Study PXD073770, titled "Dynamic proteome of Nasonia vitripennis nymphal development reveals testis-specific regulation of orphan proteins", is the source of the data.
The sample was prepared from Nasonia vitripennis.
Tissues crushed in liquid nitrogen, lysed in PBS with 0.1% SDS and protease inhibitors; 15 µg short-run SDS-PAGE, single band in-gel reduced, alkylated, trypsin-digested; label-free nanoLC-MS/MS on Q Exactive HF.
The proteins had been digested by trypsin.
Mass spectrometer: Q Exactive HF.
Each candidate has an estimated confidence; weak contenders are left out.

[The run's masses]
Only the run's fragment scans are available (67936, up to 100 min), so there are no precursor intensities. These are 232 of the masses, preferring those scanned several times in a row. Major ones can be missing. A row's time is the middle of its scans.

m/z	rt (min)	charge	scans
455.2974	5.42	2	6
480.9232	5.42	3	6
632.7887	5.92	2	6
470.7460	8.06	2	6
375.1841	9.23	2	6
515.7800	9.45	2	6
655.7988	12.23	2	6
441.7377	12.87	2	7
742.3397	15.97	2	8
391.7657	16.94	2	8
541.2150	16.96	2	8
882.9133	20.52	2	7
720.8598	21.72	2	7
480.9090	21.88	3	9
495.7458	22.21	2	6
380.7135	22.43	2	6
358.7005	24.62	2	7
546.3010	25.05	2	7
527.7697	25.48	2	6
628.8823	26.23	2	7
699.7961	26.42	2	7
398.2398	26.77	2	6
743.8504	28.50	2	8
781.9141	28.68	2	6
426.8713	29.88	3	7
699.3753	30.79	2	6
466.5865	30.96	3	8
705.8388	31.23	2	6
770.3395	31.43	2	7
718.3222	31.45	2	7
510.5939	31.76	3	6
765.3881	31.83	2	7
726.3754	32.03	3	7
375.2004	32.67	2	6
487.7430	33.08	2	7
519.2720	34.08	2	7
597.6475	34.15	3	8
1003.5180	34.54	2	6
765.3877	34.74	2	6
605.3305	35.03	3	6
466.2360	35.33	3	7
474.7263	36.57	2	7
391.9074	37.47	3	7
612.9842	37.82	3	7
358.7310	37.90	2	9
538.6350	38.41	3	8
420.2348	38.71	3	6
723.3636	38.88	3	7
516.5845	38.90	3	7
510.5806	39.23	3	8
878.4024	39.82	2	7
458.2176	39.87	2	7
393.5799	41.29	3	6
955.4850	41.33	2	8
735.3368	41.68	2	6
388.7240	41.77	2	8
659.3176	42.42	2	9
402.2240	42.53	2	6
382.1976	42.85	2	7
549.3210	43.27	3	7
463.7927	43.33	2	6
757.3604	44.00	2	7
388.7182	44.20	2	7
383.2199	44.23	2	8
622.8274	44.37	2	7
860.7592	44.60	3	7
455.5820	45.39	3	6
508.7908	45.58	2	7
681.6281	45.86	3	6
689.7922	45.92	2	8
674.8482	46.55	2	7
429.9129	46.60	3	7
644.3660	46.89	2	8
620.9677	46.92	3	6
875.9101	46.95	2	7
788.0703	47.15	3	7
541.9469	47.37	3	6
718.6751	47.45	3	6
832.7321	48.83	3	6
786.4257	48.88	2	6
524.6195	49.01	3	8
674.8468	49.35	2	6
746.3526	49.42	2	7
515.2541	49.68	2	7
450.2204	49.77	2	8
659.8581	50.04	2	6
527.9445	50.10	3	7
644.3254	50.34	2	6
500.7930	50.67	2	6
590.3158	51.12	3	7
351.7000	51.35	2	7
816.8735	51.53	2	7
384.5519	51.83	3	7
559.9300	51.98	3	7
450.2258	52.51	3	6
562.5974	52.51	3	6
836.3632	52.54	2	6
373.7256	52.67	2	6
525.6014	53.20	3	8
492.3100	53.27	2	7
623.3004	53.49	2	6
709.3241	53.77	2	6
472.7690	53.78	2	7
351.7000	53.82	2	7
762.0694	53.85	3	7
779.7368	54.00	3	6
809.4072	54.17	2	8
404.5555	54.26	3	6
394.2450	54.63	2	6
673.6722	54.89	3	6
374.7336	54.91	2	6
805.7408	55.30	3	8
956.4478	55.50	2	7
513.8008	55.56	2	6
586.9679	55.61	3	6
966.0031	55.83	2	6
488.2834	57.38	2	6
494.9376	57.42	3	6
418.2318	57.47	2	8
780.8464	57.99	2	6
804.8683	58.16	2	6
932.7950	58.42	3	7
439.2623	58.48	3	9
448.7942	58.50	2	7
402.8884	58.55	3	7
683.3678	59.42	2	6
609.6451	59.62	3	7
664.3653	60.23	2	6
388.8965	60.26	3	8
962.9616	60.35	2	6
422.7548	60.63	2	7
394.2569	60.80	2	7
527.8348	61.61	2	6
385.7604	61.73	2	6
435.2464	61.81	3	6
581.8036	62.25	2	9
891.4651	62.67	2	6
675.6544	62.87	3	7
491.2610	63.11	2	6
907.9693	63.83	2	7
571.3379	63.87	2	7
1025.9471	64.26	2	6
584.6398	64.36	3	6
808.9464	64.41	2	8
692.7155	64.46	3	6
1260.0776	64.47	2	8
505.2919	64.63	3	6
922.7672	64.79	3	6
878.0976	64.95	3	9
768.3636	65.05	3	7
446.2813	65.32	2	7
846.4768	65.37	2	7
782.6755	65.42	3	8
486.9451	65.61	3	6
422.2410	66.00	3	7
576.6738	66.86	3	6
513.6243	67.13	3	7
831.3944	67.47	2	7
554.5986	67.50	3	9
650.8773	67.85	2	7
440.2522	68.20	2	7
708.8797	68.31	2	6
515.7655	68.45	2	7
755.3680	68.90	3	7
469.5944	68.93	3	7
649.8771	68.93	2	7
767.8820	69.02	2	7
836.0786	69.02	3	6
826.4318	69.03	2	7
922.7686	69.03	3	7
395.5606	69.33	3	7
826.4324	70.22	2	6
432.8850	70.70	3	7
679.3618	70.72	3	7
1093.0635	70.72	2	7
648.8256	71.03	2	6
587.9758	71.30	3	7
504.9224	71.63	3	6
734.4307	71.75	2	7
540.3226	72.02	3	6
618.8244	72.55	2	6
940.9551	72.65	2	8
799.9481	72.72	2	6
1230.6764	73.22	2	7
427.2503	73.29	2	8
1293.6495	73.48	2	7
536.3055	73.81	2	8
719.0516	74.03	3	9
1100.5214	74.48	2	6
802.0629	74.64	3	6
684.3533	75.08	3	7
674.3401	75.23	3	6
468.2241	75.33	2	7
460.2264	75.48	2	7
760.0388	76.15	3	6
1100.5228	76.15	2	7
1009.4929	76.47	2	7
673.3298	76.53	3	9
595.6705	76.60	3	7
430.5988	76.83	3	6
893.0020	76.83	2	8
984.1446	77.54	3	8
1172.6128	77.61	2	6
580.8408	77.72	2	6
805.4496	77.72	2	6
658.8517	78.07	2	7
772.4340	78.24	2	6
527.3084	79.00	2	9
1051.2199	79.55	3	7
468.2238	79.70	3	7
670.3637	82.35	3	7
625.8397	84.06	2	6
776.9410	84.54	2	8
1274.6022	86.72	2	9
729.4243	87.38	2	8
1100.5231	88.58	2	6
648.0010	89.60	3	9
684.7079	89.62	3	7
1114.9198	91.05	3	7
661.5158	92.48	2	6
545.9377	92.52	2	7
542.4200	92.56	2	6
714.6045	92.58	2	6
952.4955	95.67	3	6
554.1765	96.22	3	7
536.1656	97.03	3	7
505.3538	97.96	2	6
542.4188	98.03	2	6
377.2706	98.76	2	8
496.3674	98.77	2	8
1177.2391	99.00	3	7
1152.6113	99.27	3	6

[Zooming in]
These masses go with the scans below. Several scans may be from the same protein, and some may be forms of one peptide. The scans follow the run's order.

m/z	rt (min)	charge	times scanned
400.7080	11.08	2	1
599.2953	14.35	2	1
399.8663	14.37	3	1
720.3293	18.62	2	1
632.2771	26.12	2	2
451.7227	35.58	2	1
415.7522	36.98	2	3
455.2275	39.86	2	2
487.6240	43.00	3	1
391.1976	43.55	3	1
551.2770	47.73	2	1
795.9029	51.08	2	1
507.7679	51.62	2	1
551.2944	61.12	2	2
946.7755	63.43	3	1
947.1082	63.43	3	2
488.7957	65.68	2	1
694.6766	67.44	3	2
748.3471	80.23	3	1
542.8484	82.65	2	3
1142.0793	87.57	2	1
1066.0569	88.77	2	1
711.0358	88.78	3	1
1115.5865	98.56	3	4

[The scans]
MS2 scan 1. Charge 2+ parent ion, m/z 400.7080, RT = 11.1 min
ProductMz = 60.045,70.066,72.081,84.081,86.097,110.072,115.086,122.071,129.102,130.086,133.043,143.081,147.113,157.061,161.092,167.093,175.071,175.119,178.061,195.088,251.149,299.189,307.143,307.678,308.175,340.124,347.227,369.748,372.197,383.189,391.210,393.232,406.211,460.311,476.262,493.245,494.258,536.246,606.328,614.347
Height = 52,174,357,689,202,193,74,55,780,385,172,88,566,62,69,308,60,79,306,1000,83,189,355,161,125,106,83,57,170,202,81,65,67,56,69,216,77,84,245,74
Candidate: GHLSVC[+57.0215]K
Estimated confidence: 99%
Runners-up: nothing close
Source protein: Uncharacterized protein (A0A7M7GLF6)
Peak identities: 60.05 -> immonium S, 72.08 -> immonium V, 84.08 -> immonium K-NH3, 86.10 -> immonium L/I, 110.07 -> immonium H, 129.10 -> y1-H2O, 130.09 -> y1-NH3, 133.04 -> immonium C(cam), 147.11 -> y1, 167.09 -> a2, 195.09 -> b2, 251.15 -> int. HL, 307.14 -> y2, 308.18 -> b3, 372.20 -> y6++, 406.21 -> y3, 476.26 -> b5-H2O, 493.25 -> y4, 606.33 -> y5

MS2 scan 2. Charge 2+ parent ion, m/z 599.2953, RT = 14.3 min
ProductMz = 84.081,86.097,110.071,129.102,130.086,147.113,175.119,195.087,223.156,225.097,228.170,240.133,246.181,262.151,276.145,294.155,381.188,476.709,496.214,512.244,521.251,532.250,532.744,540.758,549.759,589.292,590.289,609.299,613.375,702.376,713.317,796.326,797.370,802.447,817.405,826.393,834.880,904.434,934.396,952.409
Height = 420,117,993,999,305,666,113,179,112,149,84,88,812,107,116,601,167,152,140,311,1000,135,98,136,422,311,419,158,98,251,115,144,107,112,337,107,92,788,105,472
Candidate: VGHSDLGGNDVK
Estimated confidence: 99%
Runners-up: nothing close
Source protein: Uncharacterized protein (A0A7M7GLF6)
Peak identities: 84.08 -> immonium K-NH3, 86.10 -> immonium L/I, 110.07 -> immonium H, 129.10 -> a2, 130.09 -> y1-NH3, 147.11 -> y1, 195.09 -> int. GH, 225.10 -> int. HS, 228.17 -> y2-H2O, 246.18 -> y2, 276.15 -> b3-H2O, 294.16 -> b3, 381.19 -> b4, 476.71 -> b10++, 496.21 -> b5, 512.24 -> y10-H2O++, 521.25 -> y10++, 540.76 -> y11-H2O++, 549.76 -> y11++, 589.29 -> y6, 590.29 -> precursor-H2O++, 609.30 -> b6, 702.38 -> y7, 817.41 -> y8, 904.43 -> y9, 934.40 -> b10-H2O, 952.41 -> b10

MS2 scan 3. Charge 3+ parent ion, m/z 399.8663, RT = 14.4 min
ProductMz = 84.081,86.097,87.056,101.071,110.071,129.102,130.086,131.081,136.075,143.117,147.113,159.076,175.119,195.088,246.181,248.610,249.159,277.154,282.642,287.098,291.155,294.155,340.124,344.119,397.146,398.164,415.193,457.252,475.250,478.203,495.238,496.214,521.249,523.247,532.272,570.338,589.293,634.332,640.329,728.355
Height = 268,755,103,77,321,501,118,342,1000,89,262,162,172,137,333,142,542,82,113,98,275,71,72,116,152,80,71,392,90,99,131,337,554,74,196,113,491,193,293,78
The same neutral mass as scan 2, in a different charge state and at about the same time. Recurring here: that scan's b3, b5, y1, y2, y6 and y10++.
Candidate: VGHSDLGGNDVK
Estimated confidence: 99%
Runners-up: nothing close
Source protein: Uncharacterized protein (A0A7M7GLF6)
Peak identities: 84.08 -> immonium K-NH3, 86.10 -> immonium L/I, 87.06 -> immonium N, 110.07 -> immonium H, 129.10 -> a2, 130.09 -> y1-NH3, 147.11 -> y1, 195.09 -> int. GH, 246.18 -> y2, 248.61 -> b5++, 287.10 -> int. GND, 294.16 -> b3, 340.12 -> int. HSD, 344.12 -> int. GGND, 397.15 -> int. GHSD, 475.25 -> y4, 478.20 -> b5-H2O, 496.21 -> b5, 521.25 -> y10++, 532.27 -> y5, 589.29 -> y6

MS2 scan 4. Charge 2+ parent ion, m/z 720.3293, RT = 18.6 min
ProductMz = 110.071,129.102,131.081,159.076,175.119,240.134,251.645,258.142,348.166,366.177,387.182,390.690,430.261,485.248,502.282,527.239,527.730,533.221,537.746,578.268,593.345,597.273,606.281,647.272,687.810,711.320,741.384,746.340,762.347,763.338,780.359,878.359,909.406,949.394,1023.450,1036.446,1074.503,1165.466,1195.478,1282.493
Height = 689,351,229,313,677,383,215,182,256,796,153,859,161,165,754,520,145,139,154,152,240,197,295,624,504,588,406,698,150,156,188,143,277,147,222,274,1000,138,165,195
Candidate: GSIESADYDGNRR
Estimated confidence: 90%
Runners-up: nothing close
Source protein: Uncharacterized protein (A0A7M7GLF6)
Peak identities: 175.12 -> y1, 240.13 -> b3-H2O, 258.14 -> b3, 387.18 -> b4, 390.69 -> y6++, 485.25 -> y4-NH3, 502.28 -> y4, 527.24 -> y9++, 711.32 -> precursor-H2O++, 763.34 -> y6-NH3, 780.36 -> y6, 878.36 -> y7-NH3, 949.39 -> y8-NH3, 1036.45 -> y9-NH3, 1165.47 -> y10-NH3
Apparently also in the isolation window: SASGDNYVNNEDR [z=2] - 159.08 -> b2, 647.27 -> y5, 746.34 -> y6, 909.41 -> y7, 1023.45 -> y8

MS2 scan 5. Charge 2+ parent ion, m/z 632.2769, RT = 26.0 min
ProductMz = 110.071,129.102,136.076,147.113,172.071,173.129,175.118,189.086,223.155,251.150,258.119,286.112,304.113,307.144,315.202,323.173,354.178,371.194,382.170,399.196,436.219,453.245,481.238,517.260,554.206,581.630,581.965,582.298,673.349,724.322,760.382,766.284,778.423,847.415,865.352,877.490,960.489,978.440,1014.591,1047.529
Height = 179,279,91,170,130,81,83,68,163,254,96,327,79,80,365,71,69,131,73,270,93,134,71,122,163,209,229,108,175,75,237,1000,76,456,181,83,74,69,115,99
Candidate: NGNLVPDSC[+57.0215]C[+57.0215]K
Estimated confidence: 99%
Runners-up: nothing close
Source protein: Tetraspanin (100120793, A0A7M7HBA8)
Peak identities: 129.10 -> y1-H2O, 147.11 -> y1, 172.07 -> b2, 258.12 -> a3, 286.11 -> b3, 307.14 -> y2, 382.17 -> b4-NH3, 399.20 -> b4, 481.24 -> b5-NH3, 554.21 -> y4, 766.28 -> y6, 865.35 -> y7, 978.44 -> y8
Apparently also in the isolation window: ESSLSSGVSDPAK [z=2] - 304.11 -> b3, 315.20 -> y3, 517.26 -> y5, 673.35 -> y7, 760.38 -> y8, 847.42 -> y9, 1047.53 -> y11

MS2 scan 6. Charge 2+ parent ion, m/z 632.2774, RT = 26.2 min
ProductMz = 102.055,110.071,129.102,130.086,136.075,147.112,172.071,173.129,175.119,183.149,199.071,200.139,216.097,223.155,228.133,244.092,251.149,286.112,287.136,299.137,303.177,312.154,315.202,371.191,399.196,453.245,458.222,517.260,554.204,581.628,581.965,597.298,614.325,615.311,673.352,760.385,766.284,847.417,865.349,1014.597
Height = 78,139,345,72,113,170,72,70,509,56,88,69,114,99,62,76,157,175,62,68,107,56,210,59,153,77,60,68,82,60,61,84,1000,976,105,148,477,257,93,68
Same precursor as scan 5 and at about the same time. The peaks in common include scan 5's b2, b3, b4, y1, y4, y6 and y7.
Candidate: NGNLVPDSC[+57.0215]C[+57.0215]K
Estimated confidence: 99%
Runners-up: nothing close
Source protein: Tetraspanin (100120793, A0A7M7HBA8)
Peak identities: 129.10 -> y1-H2O, 130.09 -> y1-NH3, 147.11 -> y1, 172.07 -> b2, 286.11 -> b3, 399.20 -> b4, 554.20 -> y4, 766.28 -> y6, 865.35 -> y7
Apparently also in the isolation window: ESSLSSGVSDPAK [z=2] - 315.20 -> y3, 517.26 -> y5, 673.35 -> y7, 760.39 -> y8, 847.42 -> y9

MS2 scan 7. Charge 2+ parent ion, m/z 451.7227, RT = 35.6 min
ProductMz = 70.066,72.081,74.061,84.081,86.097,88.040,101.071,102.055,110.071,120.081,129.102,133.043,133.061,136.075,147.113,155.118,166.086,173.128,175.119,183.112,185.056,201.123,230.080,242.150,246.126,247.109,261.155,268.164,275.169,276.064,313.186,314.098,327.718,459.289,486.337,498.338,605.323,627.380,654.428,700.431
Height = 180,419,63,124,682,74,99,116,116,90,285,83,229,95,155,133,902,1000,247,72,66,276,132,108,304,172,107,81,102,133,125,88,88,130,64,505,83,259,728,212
Candidate: DC[+57.0215]EPILR
Estimated confidence: 95%
Runners-up: nothing close
Source protein: Uncharacterized protein (A0A7M7GLF6)
Peak identities: 70.07 -> immonium P, 86.10 -> immonium L/I, 88.04 -> a1, 102.06 -> immonium E, 133.04 -> immonium C(cam), 175.12 -> y1, 276.06 -> b2, 498.34 -> y4, 627.38 -> y5

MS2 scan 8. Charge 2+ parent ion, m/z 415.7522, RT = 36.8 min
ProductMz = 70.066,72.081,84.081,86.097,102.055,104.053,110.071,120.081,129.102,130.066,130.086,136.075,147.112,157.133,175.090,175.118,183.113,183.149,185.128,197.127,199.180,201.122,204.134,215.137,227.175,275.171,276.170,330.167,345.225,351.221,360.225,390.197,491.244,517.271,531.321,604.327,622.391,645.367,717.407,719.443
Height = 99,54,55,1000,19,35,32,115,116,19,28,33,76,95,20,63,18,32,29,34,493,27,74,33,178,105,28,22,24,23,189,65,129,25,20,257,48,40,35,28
Candidate: LLITDAGK
Estimated confidence: 99%
Runners-up: nothing close
Source protein: Uncharacterized protein (A0A7M7GLF6)
Peak identities: 84.08 -> immonium K-NH3, 86.10 -> immonium L/I, 129.10 -> y1-H2O, 130.09 -> y1-NH3, 147.11 -> y1, 197.13 -> int. IT-H2O, 199.18 -> a2, 204.13 -> y2, 215.14 -> int. IT, 227.18 -> b2, 275.17 -> y3, 330.17 -> int. ITD, 390.20 -> y4, 491.24 -> y5, 604.33 -> y6, 717.41 -> y7

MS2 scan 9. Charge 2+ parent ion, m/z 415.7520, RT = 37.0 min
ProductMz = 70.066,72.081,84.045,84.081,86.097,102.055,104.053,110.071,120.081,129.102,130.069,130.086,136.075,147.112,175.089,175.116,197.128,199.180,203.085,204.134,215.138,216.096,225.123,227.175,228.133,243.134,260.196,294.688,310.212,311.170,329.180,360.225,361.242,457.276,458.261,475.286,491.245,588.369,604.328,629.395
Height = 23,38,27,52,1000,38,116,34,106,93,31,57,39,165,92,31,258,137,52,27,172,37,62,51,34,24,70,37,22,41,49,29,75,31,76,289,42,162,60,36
Candidate: ELINTIK
Estimated confidence: 90%
Runners-up: LLITDAGK, 5%
Source protein: K Homology domain-containing protein (A0A7M7QJJ6)
Peak identities for the first candidate: 84.05 -> immonium E-H2O, 84.08 -> immonium K-NH3, 86.10 -> immonium L/I, 102.06 -> a1, 129.10 -> y1-H2O, 130.09 -> y1-NH3, 147.11 -> y1, 199.18 -> int. LI-CO, 215.14 -> a2, 216.10 -> int. NT, 225.12 -> b2-H2O, 227.18 -> int. LI, 228.13 -> int. IN, 243.13 -> b2, 260.20 -> y2, 294.69 -> y5++, 311.17 -> int. INT-H2O, 329.18 -> int. INT, 361.24 -> y3, 457.28 -> y4-H2O, 458.26 -> y4-NH3, 475.29 -> y4, 588.37 -> y5

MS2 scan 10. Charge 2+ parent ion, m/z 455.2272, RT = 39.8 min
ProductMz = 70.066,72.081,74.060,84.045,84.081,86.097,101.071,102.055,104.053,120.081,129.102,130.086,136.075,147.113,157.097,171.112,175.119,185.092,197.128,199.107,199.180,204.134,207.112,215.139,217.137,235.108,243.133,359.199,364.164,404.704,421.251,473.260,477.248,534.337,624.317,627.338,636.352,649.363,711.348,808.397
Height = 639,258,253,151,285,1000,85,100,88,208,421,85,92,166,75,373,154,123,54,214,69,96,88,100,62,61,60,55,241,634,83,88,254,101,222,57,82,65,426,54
Candidate: TPSFLC[+57.0215]GK
Estimated confidence: 99%
Runners-up: nothing close
Source protein: Tetraspanin (100120793, A0A7M7HBA8)
Peak identities: 70.07 -> immonium P, 74.06 -> a1, 84.08 -> immonium K-NH3, 86.10 -> immonium L/I, 120.08 -> immonium F, 129.10 -> y1-H2O, 130.09 -> y1-NH3, 147.11 -> y1, 157.10 -> int. PS-CO, 171.11 -> a2, 185.09 -> int. PS, 199.11 -> b2, 204.13 -> y2, 207.11 -> int. SF-CO, 235.11 -> int. SF, 364.16 -> y3, 404.70 -> y7++, 477.25 -> y4, 624.32 -> y5, 711.35 -> y6, 808.40 -> y7

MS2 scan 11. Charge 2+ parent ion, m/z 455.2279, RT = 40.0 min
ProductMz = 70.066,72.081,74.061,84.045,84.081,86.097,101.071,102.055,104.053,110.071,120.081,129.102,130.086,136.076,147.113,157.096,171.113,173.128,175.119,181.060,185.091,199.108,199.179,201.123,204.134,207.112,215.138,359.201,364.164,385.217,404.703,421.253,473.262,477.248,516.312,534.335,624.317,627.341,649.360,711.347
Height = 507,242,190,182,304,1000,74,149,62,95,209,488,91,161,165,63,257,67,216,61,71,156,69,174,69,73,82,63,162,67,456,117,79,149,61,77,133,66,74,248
Same precursor as scan 10 and at about the same time. The peaks in common include that scan's b2, y1, y2, y3, y4, y5, y6 and y7++.
Candidate: TPSFLC[+57.0215]GK
Estimated confidence: 99%
Runners-up: nothing close
Source protein: Tetraspanin (100120793, A0A7M7HBA8)
Peak identities: 70.07 -> immonium P, 74.06 -> a1, 84.08 -> immonium K-NH3, 86.10 -> immonium L/I, 120.08 -> immonium F, 129.10 -> y1-H2O, 130.09 -> y1-NH3, 147.11 -> y1, 157.10 -> int. PS-CO, 171.11 -> a2, 185.09 -> int. PS, 199.11 -> b2, 204.13 -> y2, 364.16 -> y3, 404.70 -> y7++, 477.25 -> y4, 624.32 -> y5, 711.35 -> y6

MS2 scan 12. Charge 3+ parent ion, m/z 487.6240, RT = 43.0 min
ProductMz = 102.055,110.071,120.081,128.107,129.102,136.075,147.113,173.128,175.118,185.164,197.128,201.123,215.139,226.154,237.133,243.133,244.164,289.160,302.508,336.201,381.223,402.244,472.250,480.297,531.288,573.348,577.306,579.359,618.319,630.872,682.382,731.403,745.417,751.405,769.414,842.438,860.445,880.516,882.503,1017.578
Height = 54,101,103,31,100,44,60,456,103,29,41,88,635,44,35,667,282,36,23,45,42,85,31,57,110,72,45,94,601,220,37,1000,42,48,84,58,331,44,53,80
Candidate: SIDRPLSLVVHPK
Estimated confidence: 99%
Runners-up: nothing close
Source protein: Uncharacterized protein (A0A7M7GLF6)
Peak identities: 110.07 -> immonium H, 129.10 -> y1-H2O, 147.11 -> y1, 173.13 -> a2, 201.12 -> b2, 226.15 -> y2-H2O, 244.16 -> y2, 336.20 -> int. VVH, 381.22 -> y3, 472.25 -> b4, 480.30 -> y4, 579.36 -> y5, 630.87 -> y11++, 682.38 -> b6, 751.41 -> b7-H2O, 769.41 -> b7, 882.50 -> b8

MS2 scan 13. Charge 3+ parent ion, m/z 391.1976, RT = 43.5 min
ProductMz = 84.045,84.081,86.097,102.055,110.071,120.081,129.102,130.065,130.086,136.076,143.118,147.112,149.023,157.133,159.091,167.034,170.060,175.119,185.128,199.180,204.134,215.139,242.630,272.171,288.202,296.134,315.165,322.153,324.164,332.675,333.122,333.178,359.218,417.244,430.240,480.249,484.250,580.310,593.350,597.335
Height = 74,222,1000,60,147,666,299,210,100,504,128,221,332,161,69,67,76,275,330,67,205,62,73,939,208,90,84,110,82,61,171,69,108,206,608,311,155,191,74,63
Candidate: WKDYVFEGK
Estimated confidence: 99%
Runners-up: nothing close
Source protein: Uncharacterized protein (A0A7M7GLF6)
Peak identities: 84.05 -> immonium E-H2O, 84.08 -> immonium K-NH3, 102.06 -> immonium E, 120.08 -> immonium F, 129.10 -> y1-H2O, 130.09 -> y1-NH3, 136.08 -> immonium Y, 147.11 -> y1, 159.09 -> immonium W, 204.13 -> y2, 315.17 -> y3-H2O, 333.18 -> y3, 480.25 -> y4, 484.25 -> y8-H2O++

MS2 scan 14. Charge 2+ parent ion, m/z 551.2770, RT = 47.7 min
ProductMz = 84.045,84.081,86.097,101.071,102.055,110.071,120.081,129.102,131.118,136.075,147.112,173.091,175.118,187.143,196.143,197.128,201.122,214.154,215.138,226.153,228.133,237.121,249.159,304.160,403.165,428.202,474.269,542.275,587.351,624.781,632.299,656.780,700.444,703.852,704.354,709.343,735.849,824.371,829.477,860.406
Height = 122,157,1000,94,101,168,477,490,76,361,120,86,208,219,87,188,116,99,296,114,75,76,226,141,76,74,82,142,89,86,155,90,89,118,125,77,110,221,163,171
Candidate: QIDLDDNLR
Estimated confidence: 45%
Runners-up: nothing close
Source protein: Uncharacterized protein (A0A7M7GLF6), if the peptide is right
Peak identities: 84.05 -> immonium Q-NH3, 86.10 -> immonium L/I, 101.07 -> a1, 175.12 -> y1, 214.15 -> a2, 542.28 -> precursor-H2O++, 632.30 -> y5, 860.41 -> y7
Apparently also in the isolation window: IC[+57.0215]ELLTTPR [z=2] - 403.17 -> b3, 474.27 -> y4, 587.35 -> y5, 829.48 -> y7

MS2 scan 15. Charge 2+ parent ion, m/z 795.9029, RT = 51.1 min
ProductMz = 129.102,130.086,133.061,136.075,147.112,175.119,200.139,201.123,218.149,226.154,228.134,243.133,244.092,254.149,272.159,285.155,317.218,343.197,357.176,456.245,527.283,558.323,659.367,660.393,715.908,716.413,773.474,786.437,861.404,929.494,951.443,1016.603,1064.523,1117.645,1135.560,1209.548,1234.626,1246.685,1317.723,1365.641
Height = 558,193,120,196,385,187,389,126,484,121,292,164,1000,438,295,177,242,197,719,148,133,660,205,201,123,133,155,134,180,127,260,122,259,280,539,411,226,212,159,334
Candidate: DQLVAIDYDPKADK
Estimated confidence: 95%
Runners-up: nothing close
Source protein: Uncharacterized protein (A0A7M7GLF6)
Peak identities: 129.10 -> y1-H2O, 130.09 -> y1-NH3, 136.08 -> immonium Y, 147.11 -> y1, 200.14 -> int. KA, 226.15 -> int. PK, 244.09 -> b2, 357.18 -> b3, 456.25 -> b4, 527.28 -> b5, 558.32 -> y5, 951.44 -> y8, 1064.52 -> y9, 1135.56 -> y10, 1234.63 -> y11
Apparently also in the isolation window: ASLAETDKITLEVAK [z=2] - 218.15 -> y2, 272.16 -> b3, 317.22 -> y3, 343.20 -> b4, 660.39 -> y6, 773.47 -> y7, 929.49 -> b9, 1016.60 -> y9, 1117.65 -> y10, 1246.69 -> y11, 1317.72 -> y12

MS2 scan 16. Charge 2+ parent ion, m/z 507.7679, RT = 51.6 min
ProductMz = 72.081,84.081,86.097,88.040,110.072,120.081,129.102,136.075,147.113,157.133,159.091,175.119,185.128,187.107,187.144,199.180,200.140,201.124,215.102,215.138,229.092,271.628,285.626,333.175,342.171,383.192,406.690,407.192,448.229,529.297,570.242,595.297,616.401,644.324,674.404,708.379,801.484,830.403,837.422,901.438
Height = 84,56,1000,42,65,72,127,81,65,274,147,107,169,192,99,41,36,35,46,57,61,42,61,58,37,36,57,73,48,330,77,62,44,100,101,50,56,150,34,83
Candidate: IAWDPVGEK
Estimated confidence: 99%
Runners-up: nothing close
Source protein: Uncharacterized protein (A0A7M7GLF6)
Peak identities: 72.08 -> immonium V, 84.08 -> immonium K-NH3, 86.10 -> immonium L/I, 88.04 -> immonium D, 129.10 -> y1-H2O, 147.11 -> y1, 157.13 -> a2, 159.09 -> immonium W, 185.13 -> b2, 333.18 -> y3, 383.19 -> int. PVGE, 407.19 -> y7-NH3++, 529.30 -> y5, 644.32 -> y6, 830.40 -> y7, 901.44 -> y8

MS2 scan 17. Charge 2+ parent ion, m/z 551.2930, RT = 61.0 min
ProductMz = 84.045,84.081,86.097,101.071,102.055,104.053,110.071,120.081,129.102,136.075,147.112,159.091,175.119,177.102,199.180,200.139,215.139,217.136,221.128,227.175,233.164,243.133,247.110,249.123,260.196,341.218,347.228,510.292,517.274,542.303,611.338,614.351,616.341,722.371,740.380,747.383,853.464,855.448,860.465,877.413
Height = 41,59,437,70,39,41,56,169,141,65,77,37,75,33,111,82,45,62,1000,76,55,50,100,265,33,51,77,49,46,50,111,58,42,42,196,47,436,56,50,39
Candidate: TFLETYSLK
Estimated confidence: 99%
Runners-up: nothing close
Source protein: Tetraspanin (100120793, A0A7M7HBA8)
Peak identities: 84.05 -> immonium E-H2O, 84.08 -> immonium K-NH3, 86.10 -> immonium L/I, 102.06 -> immonium E, 120.08 -> immonium F, 129.10 -> y1-H2O, 136.08 -> immonium Y, 147.11 -> y1, 215.14 -> int. LE-CO, 221.13 -> a2, 243.13 -> int. LE, 249.12 -> b2, 260.20 -> y2, 347.23 -> y3, 510.29 -> y4, 611.34 -> y5, 722.37 -> y6-H2O, 740.38 -> y6, 853.46 -> y7

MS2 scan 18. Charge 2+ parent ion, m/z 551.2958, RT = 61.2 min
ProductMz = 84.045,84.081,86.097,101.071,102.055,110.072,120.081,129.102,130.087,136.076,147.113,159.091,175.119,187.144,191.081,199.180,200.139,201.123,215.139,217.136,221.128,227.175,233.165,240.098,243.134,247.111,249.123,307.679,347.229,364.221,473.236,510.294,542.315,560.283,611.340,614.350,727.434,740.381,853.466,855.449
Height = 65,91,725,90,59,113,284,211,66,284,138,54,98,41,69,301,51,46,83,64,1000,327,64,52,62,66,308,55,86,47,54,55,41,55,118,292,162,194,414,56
Same precursor as scan 17 and at about the same time. The peaks in common include scan 17's b2, y1, y3, y4, y5, y6 and y7.
Candidate: TFLETYSLK
Estimated confidence: 99%
Runners-up: nothing close
Source protein: Tetraspanin (100120793, A0A7M7HBA8)
Peak identities: 84.05 -> immonium E-H2O, 84.08 -> immonium K-NH3, 86.10 -> immonium L/I, 102.06 -> immonium E, 120.08 -> immonium F, 129.10 -> y1-H2O, 130.09 -> y1-NH3, 136.08 -> immonium Y, 147.11 -> y1, 201.12 -> int. SL, 215.14 -> int. LE-CO, 221.13 -> a2, 243.13 -> int. LE, 249.12 -> b2, 347.23 -> y3, 473.24 -> b4-H2O, 510.29 -> y4, 611.34 -> y5, 740.38 -> y6, 853.47 -> y7

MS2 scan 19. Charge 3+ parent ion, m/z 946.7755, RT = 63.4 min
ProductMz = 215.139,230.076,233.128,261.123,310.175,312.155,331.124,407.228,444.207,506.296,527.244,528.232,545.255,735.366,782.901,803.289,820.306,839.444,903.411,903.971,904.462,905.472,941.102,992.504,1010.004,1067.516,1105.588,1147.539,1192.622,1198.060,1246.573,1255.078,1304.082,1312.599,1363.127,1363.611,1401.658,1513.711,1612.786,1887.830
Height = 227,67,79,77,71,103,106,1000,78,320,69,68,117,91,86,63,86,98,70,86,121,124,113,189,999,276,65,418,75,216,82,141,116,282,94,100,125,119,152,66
Candidate: LTDNTC[+57.0215]DPDEIRDTSLSGINDVPYK
Estimated confidence: 99%
Runners-up: nothing close
Source protein: Uncharacterized protein (A0A7M7GLF6)
Peak identities: 215.14 -> b2, 230.08 -> int. DN, 233.13 -> int. PY-CO, 261.12 -> int. PY, 310.18 -> y2, 312.16 -> b3-H2O, 331.12 -> int. TDN, 407.23 -> y3, 444.21 -> b4, 506.30 -> y4, 527.24 -> b5-H2O, 528.23 -> b5-NH3, 545.26 -> b5, 735.37 -> y6, 782.90 -> y14++, 803.29 -> b7-NH3, 820.31 -> b7, 839.44 -> y15++, 903.97 -> y16++, 905.47 -> y8, 941.10 -> precursor-NH3+++, 992.50 -> y9, 1010.00 -> y18++, 1067.52 -> y19++, 1105.59 -> y10, 1147.54 -> y20++, 1192.62 -> y11, 1198.06 -> y21++, 1246.57 -> y22-NH3++, 1255.08 -> y22++, 1304.08 -> y23-NH3++, 1312.60 -> y23++, 1363.13 -> y24++

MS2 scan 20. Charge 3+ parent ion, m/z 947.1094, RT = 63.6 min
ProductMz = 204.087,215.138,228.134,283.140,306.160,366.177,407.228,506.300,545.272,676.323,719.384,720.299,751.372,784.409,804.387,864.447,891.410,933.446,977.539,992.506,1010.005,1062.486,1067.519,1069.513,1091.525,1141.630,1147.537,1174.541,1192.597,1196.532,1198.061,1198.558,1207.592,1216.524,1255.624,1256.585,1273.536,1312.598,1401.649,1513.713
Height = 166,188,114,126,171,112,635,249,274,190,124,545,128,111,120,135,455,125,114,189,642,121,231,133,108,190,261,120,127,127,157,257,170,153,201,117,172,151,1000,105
Candidate: LTDNTC[+57.0215]DPDEIRDTSLSGINDVPYK isolated at M+1
Estimated confidence: 90%
Runners-up: nothing close
Source protein: Uncharacterized protein (A0A7M7GLF6)
Peak identities: 215.14 -> b2, 407.23 -> y3, 506.30 -> y4, 992.51 -> y9, 1010.01 -> y18++, 1067.52 -> y19++, 1147.54 -> y20++, 1198.06 -> y21++, 1198.56 -> y21++ iso1, 1312.60 -> y23++

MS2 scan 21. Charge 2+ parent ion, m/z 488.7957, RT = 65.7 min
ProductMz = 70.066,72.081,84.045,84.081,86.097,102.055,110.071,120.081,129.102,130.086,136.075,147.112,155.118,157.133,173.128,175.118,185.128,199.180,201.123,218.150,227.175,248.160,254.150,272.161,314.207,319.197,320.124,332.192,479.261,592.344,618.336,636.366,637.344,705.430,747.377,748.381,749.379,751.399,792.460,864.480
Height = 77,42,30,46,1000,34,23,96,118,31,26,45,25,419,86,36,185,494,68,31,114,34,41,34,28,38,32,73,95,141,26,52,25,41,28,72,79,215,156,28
Candidate: ALSILFNAK
Estimated confidence: 99%
Runners-up: nothing close
Source protein: Uncharacterized protein (A0A7M7GLF6)
Peak identities: 84.08 -> immonium K-NH3, 86.10 -> immonium L/I, 120.08 -> immonium F, 129.10 -> y1-H2O, 130.09 -> y1-NH3, 147.11 -> y1, 157.13 -> a2, 185.13 -> b2, 199.18 -> int. IL-CO, 201.12 -> y2-NH3, 218.15 -> y2, 227.18 -> int. IL, 254.15 -> b3-H2O, 272.16 -> b3, 314.21 -> int. LSI, 332.19 -> y3, 479.26 -> y4, 592.34 -> y5, 705.43 -> y6, 792.46 -> y7

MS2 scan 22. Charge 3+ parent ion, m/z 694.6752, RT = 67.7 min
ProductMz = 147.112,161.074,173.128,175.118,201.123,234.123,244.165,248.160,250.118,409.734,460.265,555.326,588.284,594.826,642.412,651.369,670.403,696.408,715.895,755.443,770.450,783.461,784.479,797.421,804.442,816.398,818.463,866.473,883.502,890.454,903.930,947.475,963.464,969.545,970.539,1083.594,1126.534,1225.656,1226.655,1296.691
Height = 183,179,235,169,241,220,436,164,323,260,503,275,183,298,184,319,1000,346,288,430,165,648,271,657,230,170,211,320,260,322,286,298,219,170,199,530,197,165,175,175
Candidate: GMNGEYELGVVDVPSGFRR
Estimated confidence: 90%
Runners-up: nothing close
Source protein: Uncharacterized protein (A0A7M7GLF6)
Peak identities: 161.07 -> a2, 175.12 -> y1, 409.73 -> y7++, 594.83 -> y11++, 651.37 -> y12++, 715.90 -> y13++, 797.42 -> y14++, 818.46 -> y7, 890.45 -> y16++, 947.48 -> y17++
Apparently also in the isolation window: RFGVPIIADGGIQSIGHITK [z=3] - 147.11 -> y1, 248.16 -> y2, 460.27 -> b4, 555.33 -> y5, 670.40 -> b6, 755.44 -> y7, 883.50 -> y8, 969.55 -> b9, 1083.59 -> b11, 1225.66 -> y12, 1296.69 -> y13

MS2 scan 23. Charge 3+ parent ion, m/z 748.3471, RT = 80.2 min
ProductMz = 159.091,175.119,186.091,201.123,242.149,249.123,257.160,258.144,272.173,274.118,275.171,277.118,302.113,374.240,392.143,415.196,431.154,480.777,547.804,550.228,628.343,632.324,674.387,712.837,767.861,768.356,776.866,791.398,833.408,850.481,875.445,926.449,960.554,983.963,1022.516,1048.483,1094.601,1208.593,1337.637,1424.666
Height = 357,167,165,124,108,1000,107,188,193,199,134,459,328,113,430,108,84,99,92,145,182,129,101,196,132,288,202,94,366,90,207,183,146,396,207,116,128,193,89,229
Candidate: FEDWLQSEWFKDEEVQK
Estimated confidence: 99%
Runners-up: nothing close
Source protein: Tetraspanin (100120793, A0A7M7HBA8)
Peak identities: 159.09 -> immonium W, 242.15 -> int. LQ, 249.12 -> a2, 257.16 -> y2-H2O, 258.14 -> y2-NH3, 274.12 -> int. DW-CO, 275.17 -> y2, 277.12 -> b2, 302.11 -> int. DW, 374.24 -> y3, 392.14 -> b3, 415.20 -> int. DWL, 431.15 -> int. EDW, 550.23 -> int. SEWF, 632.32 -> y5, 712.84 -> y11++, 767.86 -> y12-H2O++, 768.36 -> y12-NH3++, 776.87 -> y12++, 833.41 -> y13++, 875.45 -> y7, 926.45 -> y14++, 983.96 -> y15++, 1022.52 -> y8, 1048.48 -> y16++, 1208.59 -> y9, 1337.64 -> y10, 1424.67 -> y11

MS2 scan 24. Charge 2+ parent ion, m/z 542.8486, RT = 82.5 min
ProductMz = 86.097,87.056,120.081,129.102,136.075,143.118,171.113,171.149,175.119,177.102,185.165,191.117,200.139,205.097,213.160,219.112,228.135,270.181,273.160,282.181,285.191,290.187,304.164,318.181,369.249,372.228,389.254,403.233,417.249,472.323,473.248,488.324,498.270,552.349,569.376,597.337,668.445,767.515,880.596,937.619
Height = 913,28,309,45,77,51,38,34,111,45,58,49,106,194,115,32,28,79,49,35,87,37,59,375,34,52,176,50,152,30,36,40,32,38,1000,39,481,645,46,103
Candidate: FGIVVPAILR
Estimated confidence: 99%
Runners-up: nothing close
Source protein: Uncharacterized protein (A0A7M7GLF6)
Peak identities: 86.10 -> immonium L/I, 120.08 -> immonium F, 143.12 -> int. GI-CO, 171.11 -> int. GI, 175.12 -> y1, 177.10 -> a2, 185.17 -> int. IV-CO, 205.10 -> b2, 213.16 -> int. IV, 270.18 -> int. GIV, 282.18 -> int. PAI, 285.19 -> y5++, 290.19 -> a3, 318.18 -> b3, 369.25 -> int. GIVV, 389.25 -> a4, 417.25 -> b4, 472.32 -> y4, 552.35 -> y5-NH3, 569.38 -> y5, 668.45 -> y6, 767.52 -> y7, 880.60 -> y8, 937.62 -> y9

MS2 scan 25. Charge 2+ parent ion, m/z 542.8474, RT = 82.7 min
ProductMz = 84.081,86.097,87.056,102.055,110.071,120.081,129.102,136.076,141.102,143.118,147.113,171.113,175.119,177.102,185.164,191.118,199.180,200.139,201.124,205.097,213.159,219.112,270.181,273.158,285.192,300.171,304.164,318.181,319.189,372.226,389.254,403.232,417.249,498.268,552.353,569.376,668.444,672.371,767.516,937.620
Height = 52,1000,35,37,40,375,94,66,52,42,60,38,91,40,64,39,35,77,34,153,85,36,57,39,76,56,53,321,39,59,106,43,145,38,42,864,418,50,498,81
Same precursor as scan 24 and at about the same time. The peaks in common include that scan's b3, b4, y1, y5, y5++, y6, y7 and y9.
Candidate: FGIVVPAILR
Estimated confidence: 99%
Runners-up: nothing close
Source protein: Uncharacterized protein (A0A7M7GLF6)
Peak identities: 86.10 -> immonium L/I, 120.08 -> immonium F, 143.12 -> int. GI-CO, 171.11 -> int. GI, 175.12 -> y1, 177.10 -> a2, 185.16 -> int. IV-CO, 205.10 -> b2, 213.16 -> int. IV, 270.18 -> int. GIV, 285.19 -> y5++, 300.17 -> b3-H2O, 318.18 -> b3, 389.25 -> a4, 417.25 -> b4, 552.35 -> y5-NH3, 569.38 -> y5, 668.44 -> y6, 767.52 -> y7, 937.62 -> y9

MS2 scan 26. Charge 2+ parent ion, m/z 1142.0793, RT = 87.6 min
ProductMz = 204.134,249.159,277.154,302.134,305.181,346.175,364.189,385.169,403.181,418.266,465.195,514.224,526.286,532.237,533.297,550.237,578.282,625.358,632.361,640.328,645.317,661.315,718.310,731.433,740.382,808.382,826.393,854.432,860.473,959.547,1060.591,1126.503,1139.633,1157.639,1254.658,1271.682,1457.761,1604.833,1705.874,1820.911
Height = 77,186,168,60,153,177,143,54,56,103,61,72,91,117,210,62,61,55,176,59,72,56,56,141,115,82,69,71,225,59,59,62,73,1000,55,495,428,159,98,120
Candidate: LYSVDTFWNPTVEVVDLTGK
Estimated confidence: 99%
Runners-up: nothing close
Source protein: Uncharacterized protein (A0A7M7GLF6)
Peak identities: 204.13 -> y2, 249.16 -> a2, 277.15 -> b2, 302.13 -> int. SVD, 305.18 -> y3, 346.18 -> b3-H2O, 364.19 -> b3, 403.18 -> int. SVDT, 418.27 -> y4, 465.20 -> int. YSVD, 526.29 -> int. PTVEV, 533.30 -> y5, 578.28 -> b5, 625.36 -> int. PTVEVV, 632.36 -> y6, 661.32 -> b6-H2O, 731.43 -> y7, 808.38 -> b7-H2O, 826.39 -> b7, 860.47 -> y8, 959.55 -> y9, 1060.59 -> y10, 1139.63 -> y11-H2O, 1157.64 -> y11, 1254.66 -> y12-NH3, 1271.68 -> y12, 1457.76 -> y13, 1604.83 -> y14, 1705.87 -> y15, 1820.91 -> y16

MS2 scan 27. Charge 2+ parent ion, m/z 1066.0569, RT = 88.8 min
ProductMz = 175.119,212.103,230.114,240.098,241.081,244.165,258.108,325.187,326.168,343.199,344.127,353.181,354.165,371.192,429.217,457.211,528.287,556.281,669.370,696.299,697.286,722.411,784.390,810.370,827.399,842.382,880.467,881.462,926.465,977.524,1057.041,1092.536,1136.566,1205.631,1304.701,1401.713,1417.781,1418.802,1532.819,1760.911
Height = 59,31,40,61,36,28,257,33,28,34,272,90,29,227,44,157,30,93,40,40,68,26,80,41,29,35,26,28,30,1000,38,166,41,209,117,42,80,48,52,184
Candidate: QELPMDLVLDPGTGVMFIR
Estimated confidence: 90%
Runners-up: nothing close
Source protein: Uncharacterized protein (A0A7M7GLF6)
Peak identities: 175.12 -> y1, 230.11 -> a2, 240.10 -> b2-H2O, 241.08 -> b2-NH3, 258.11 -> b2, 326.17 -> int. LDP, 343.20 -> a3, 344.13 -> int. PMD, 353.18 -> b3-H2O, 354.17 -> b3-NH3, 371.19 -> b3, 457.21 -> int. LPMD, 556.28 -> int. PMDLV, 696.30 -> b6-H2O, 697.29 -> b6-NH3, 722.41 -> y6, 810.37 -> b7-NH3, 827.40 -> b7, 880.47 -> y8, 926.47 -> b8, 977.52 -> y9, 1057.04 -> precursor-H2O++, 1092.54 -> y10, 1136.57 -> b10-H2O, 1205.63 -> y11, 1304.70 -> y12, 1417.78 -> y13, 1532.82 -> y14, 1760.91 -> y16

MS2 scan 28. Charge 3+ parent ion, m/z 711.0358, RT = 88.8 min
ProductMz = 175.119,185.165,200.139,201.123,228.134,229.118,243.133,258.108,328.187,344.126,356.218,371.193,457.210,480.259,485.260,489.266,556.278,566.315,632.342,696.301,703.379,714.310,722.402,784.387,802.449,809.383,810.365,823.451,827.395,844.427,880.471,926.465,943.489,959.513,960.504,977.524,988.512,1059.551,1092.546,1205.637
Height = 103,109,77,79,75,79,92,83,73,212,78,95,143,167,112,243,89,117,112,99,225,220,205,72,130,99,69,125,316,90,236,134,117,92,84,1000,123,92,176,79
The same neutral mass as scan 27, in a different charge state and at about the same time. The peaks in common include scan 27's b7, b8, y1, y6, y8, y9, y10 and y11.
Candidate: QELPMDLVLDPGTGVMFIR
Estimated confidence: 99%
Runners-up: nothing close
Source protein: Uncharacterized protein (A0A7M7GLF6)
Peak identities: 175.12 -> y1, 201.12 -> int. DL-CO, 229.12 -> int. DL, 243.13 -> int. EL, 258.11 -> b2, 328.19 -> int. DLV, 344.13 -> int. PMD, 371.19 -> b3, 457.21 -> int. LPMD, 480.26 -> y9-H2O++, 489.27 -> y9++, 556.28 -> int. PMDLV, 566.32 -> y4, 696.30 -> b6-H2O, 714.31 -> b6, 722.40 -> y6, 809.38 -> b7-H2O, 810.37 -> b7-NH3, 823.45 -> y7, 827.40 -> b7, 880.47 -> y8, 926.47 -> b8, 959.51 -> y9-H2O, 960.50 -> y9-NH3, 977.52 -> y9, 1092.55 -> y10, 1205.64 -> y11

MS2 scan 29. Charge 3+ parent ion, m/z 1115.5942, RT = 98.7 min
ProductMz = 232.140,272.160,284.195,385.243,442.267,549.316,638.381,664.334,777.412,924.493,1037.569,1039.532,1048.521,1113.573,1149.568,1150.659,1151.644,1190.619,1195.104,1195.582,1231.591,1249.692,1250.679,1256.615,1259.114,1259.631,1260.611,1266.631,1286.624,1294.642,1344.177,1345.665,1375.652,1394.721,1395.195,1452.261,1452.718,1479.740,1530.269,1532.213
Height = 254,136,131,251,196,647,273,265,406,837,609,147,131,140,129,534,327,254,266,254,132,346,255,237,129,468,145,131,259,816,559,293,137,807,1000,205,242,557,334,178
Candidate: none found

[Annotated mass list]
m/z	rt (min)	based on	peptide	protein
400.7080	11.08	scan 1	GHLSVC[+57.0215]K	Uncharacterized protein (A0A7M7GLF6)
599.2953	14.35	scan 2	VGHSDLGGNDVK	Uncharacterized protein (A0A7M7GLF6)
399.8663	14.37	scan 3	VGHSDLGGNDVK	Uncharacterized protein (A0A7M7GLF6)
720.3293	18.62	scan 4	GSIESADYDGNRR	Uncharacterized protein (A0A7M7GLF6)
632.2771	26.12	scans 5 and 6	NGNLVPDSC[+57.0215]C[+57.0215]K	Tetraspanin (A0A7M7HBA8)
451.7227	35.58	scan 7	DC[+57.0215]EPILR	Uncharacterized protein (A0A7M7GLF6)
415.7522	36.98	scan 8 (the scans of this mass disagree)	LLITDAGK	Uncharacterized protein (A0A7M7GLF6)
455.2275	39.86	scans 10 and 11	TPSFLC[+57.0215]GK	Tetraspanin (A0A7M7HBA8)
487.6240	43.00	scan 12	SIDRPLSLVVHPK	Uncharacterized protein (A0A7M7GLF6)
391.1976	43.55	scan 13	WKDYVFEGK	Uncharacterized protein (A0A7M7GLF6)
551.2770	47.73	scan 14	QIDLDDNLR (only a guess)	Uncharacterized protein (A0A7M7GLF6), if the peptide is right
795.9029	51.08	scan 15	DQLVAIDYDPKADK	Uncharacterized protein (A0A7M7GLF6)
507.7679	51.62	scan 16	IAWDPVGEK	Uncharacterized protein (A0A7M7GLF6)
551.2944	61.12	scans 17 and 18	TFLETYSLK	Tetraspanin (A0A7M7HBA8)
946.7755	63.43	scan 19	LTDNTC[+57.0215]DPDEIRDTSLSGINDVPYK	Uncharacterized protein (A0A7M7GLF6)
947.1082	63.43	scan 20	LTDNTC[+57.0215]DPDEIRDTSLSGINDVPYK isolated at M+1	Uncharacterized protein (A0A7M7GLF6)
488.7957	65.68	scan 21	ALSILFNAK	Uncharacterized protein (A0A7M7GLF6)
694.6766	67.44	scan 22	GMNGEYELGVVDVPSGFRR	Uncharacterized protein (A0A7M7GLF6)
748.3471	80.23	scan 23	FEDWLQSEWFKDEEVQK	Tetraspanin (A0A7M7HBA8)
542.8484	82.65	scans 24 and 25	FGIVVPAILR	Uncharacterized protein (A0A7M7GLF6)
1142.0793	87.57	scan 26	LYSVDTFWNPTVEVVDLTGK	Uncharacterized protein (A0A7M7GLF6)
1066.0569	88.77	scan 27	QELPMDLVLDPGTGVMFIR	Uncharacterized protein (A0A7M7GLF6)
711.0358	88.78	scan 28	QELPMDLVLDPGTGVMFIR	Uncharacterized protein (A0A7M7GLF6)
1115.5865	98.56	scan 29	unknown	-

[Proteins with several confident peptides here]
- Scans 1, 2, 3, 4, 7, 8, 12, 13, 15, 16, 19, 20, 21, 22, 24, 25, 26, 27 and 28: 15 peptides of Uncharacterized protein (A0A7M7GLF6). These scans cover residues 57-65, 164-192, 206-214, 231-249, 270-277, 302-314, 346-377, 434-440, 482-495, 546-587 and 647-658 of its 771 residues. Scan 14 may belong here too.
- Scans 5, 6, 10, 11, 17, 18 and 23: 4 peptides of Tetraspanin (100120793, A0A7M7HBA8). These scans cover residues 141-149 and 171-206 of its 264 residues.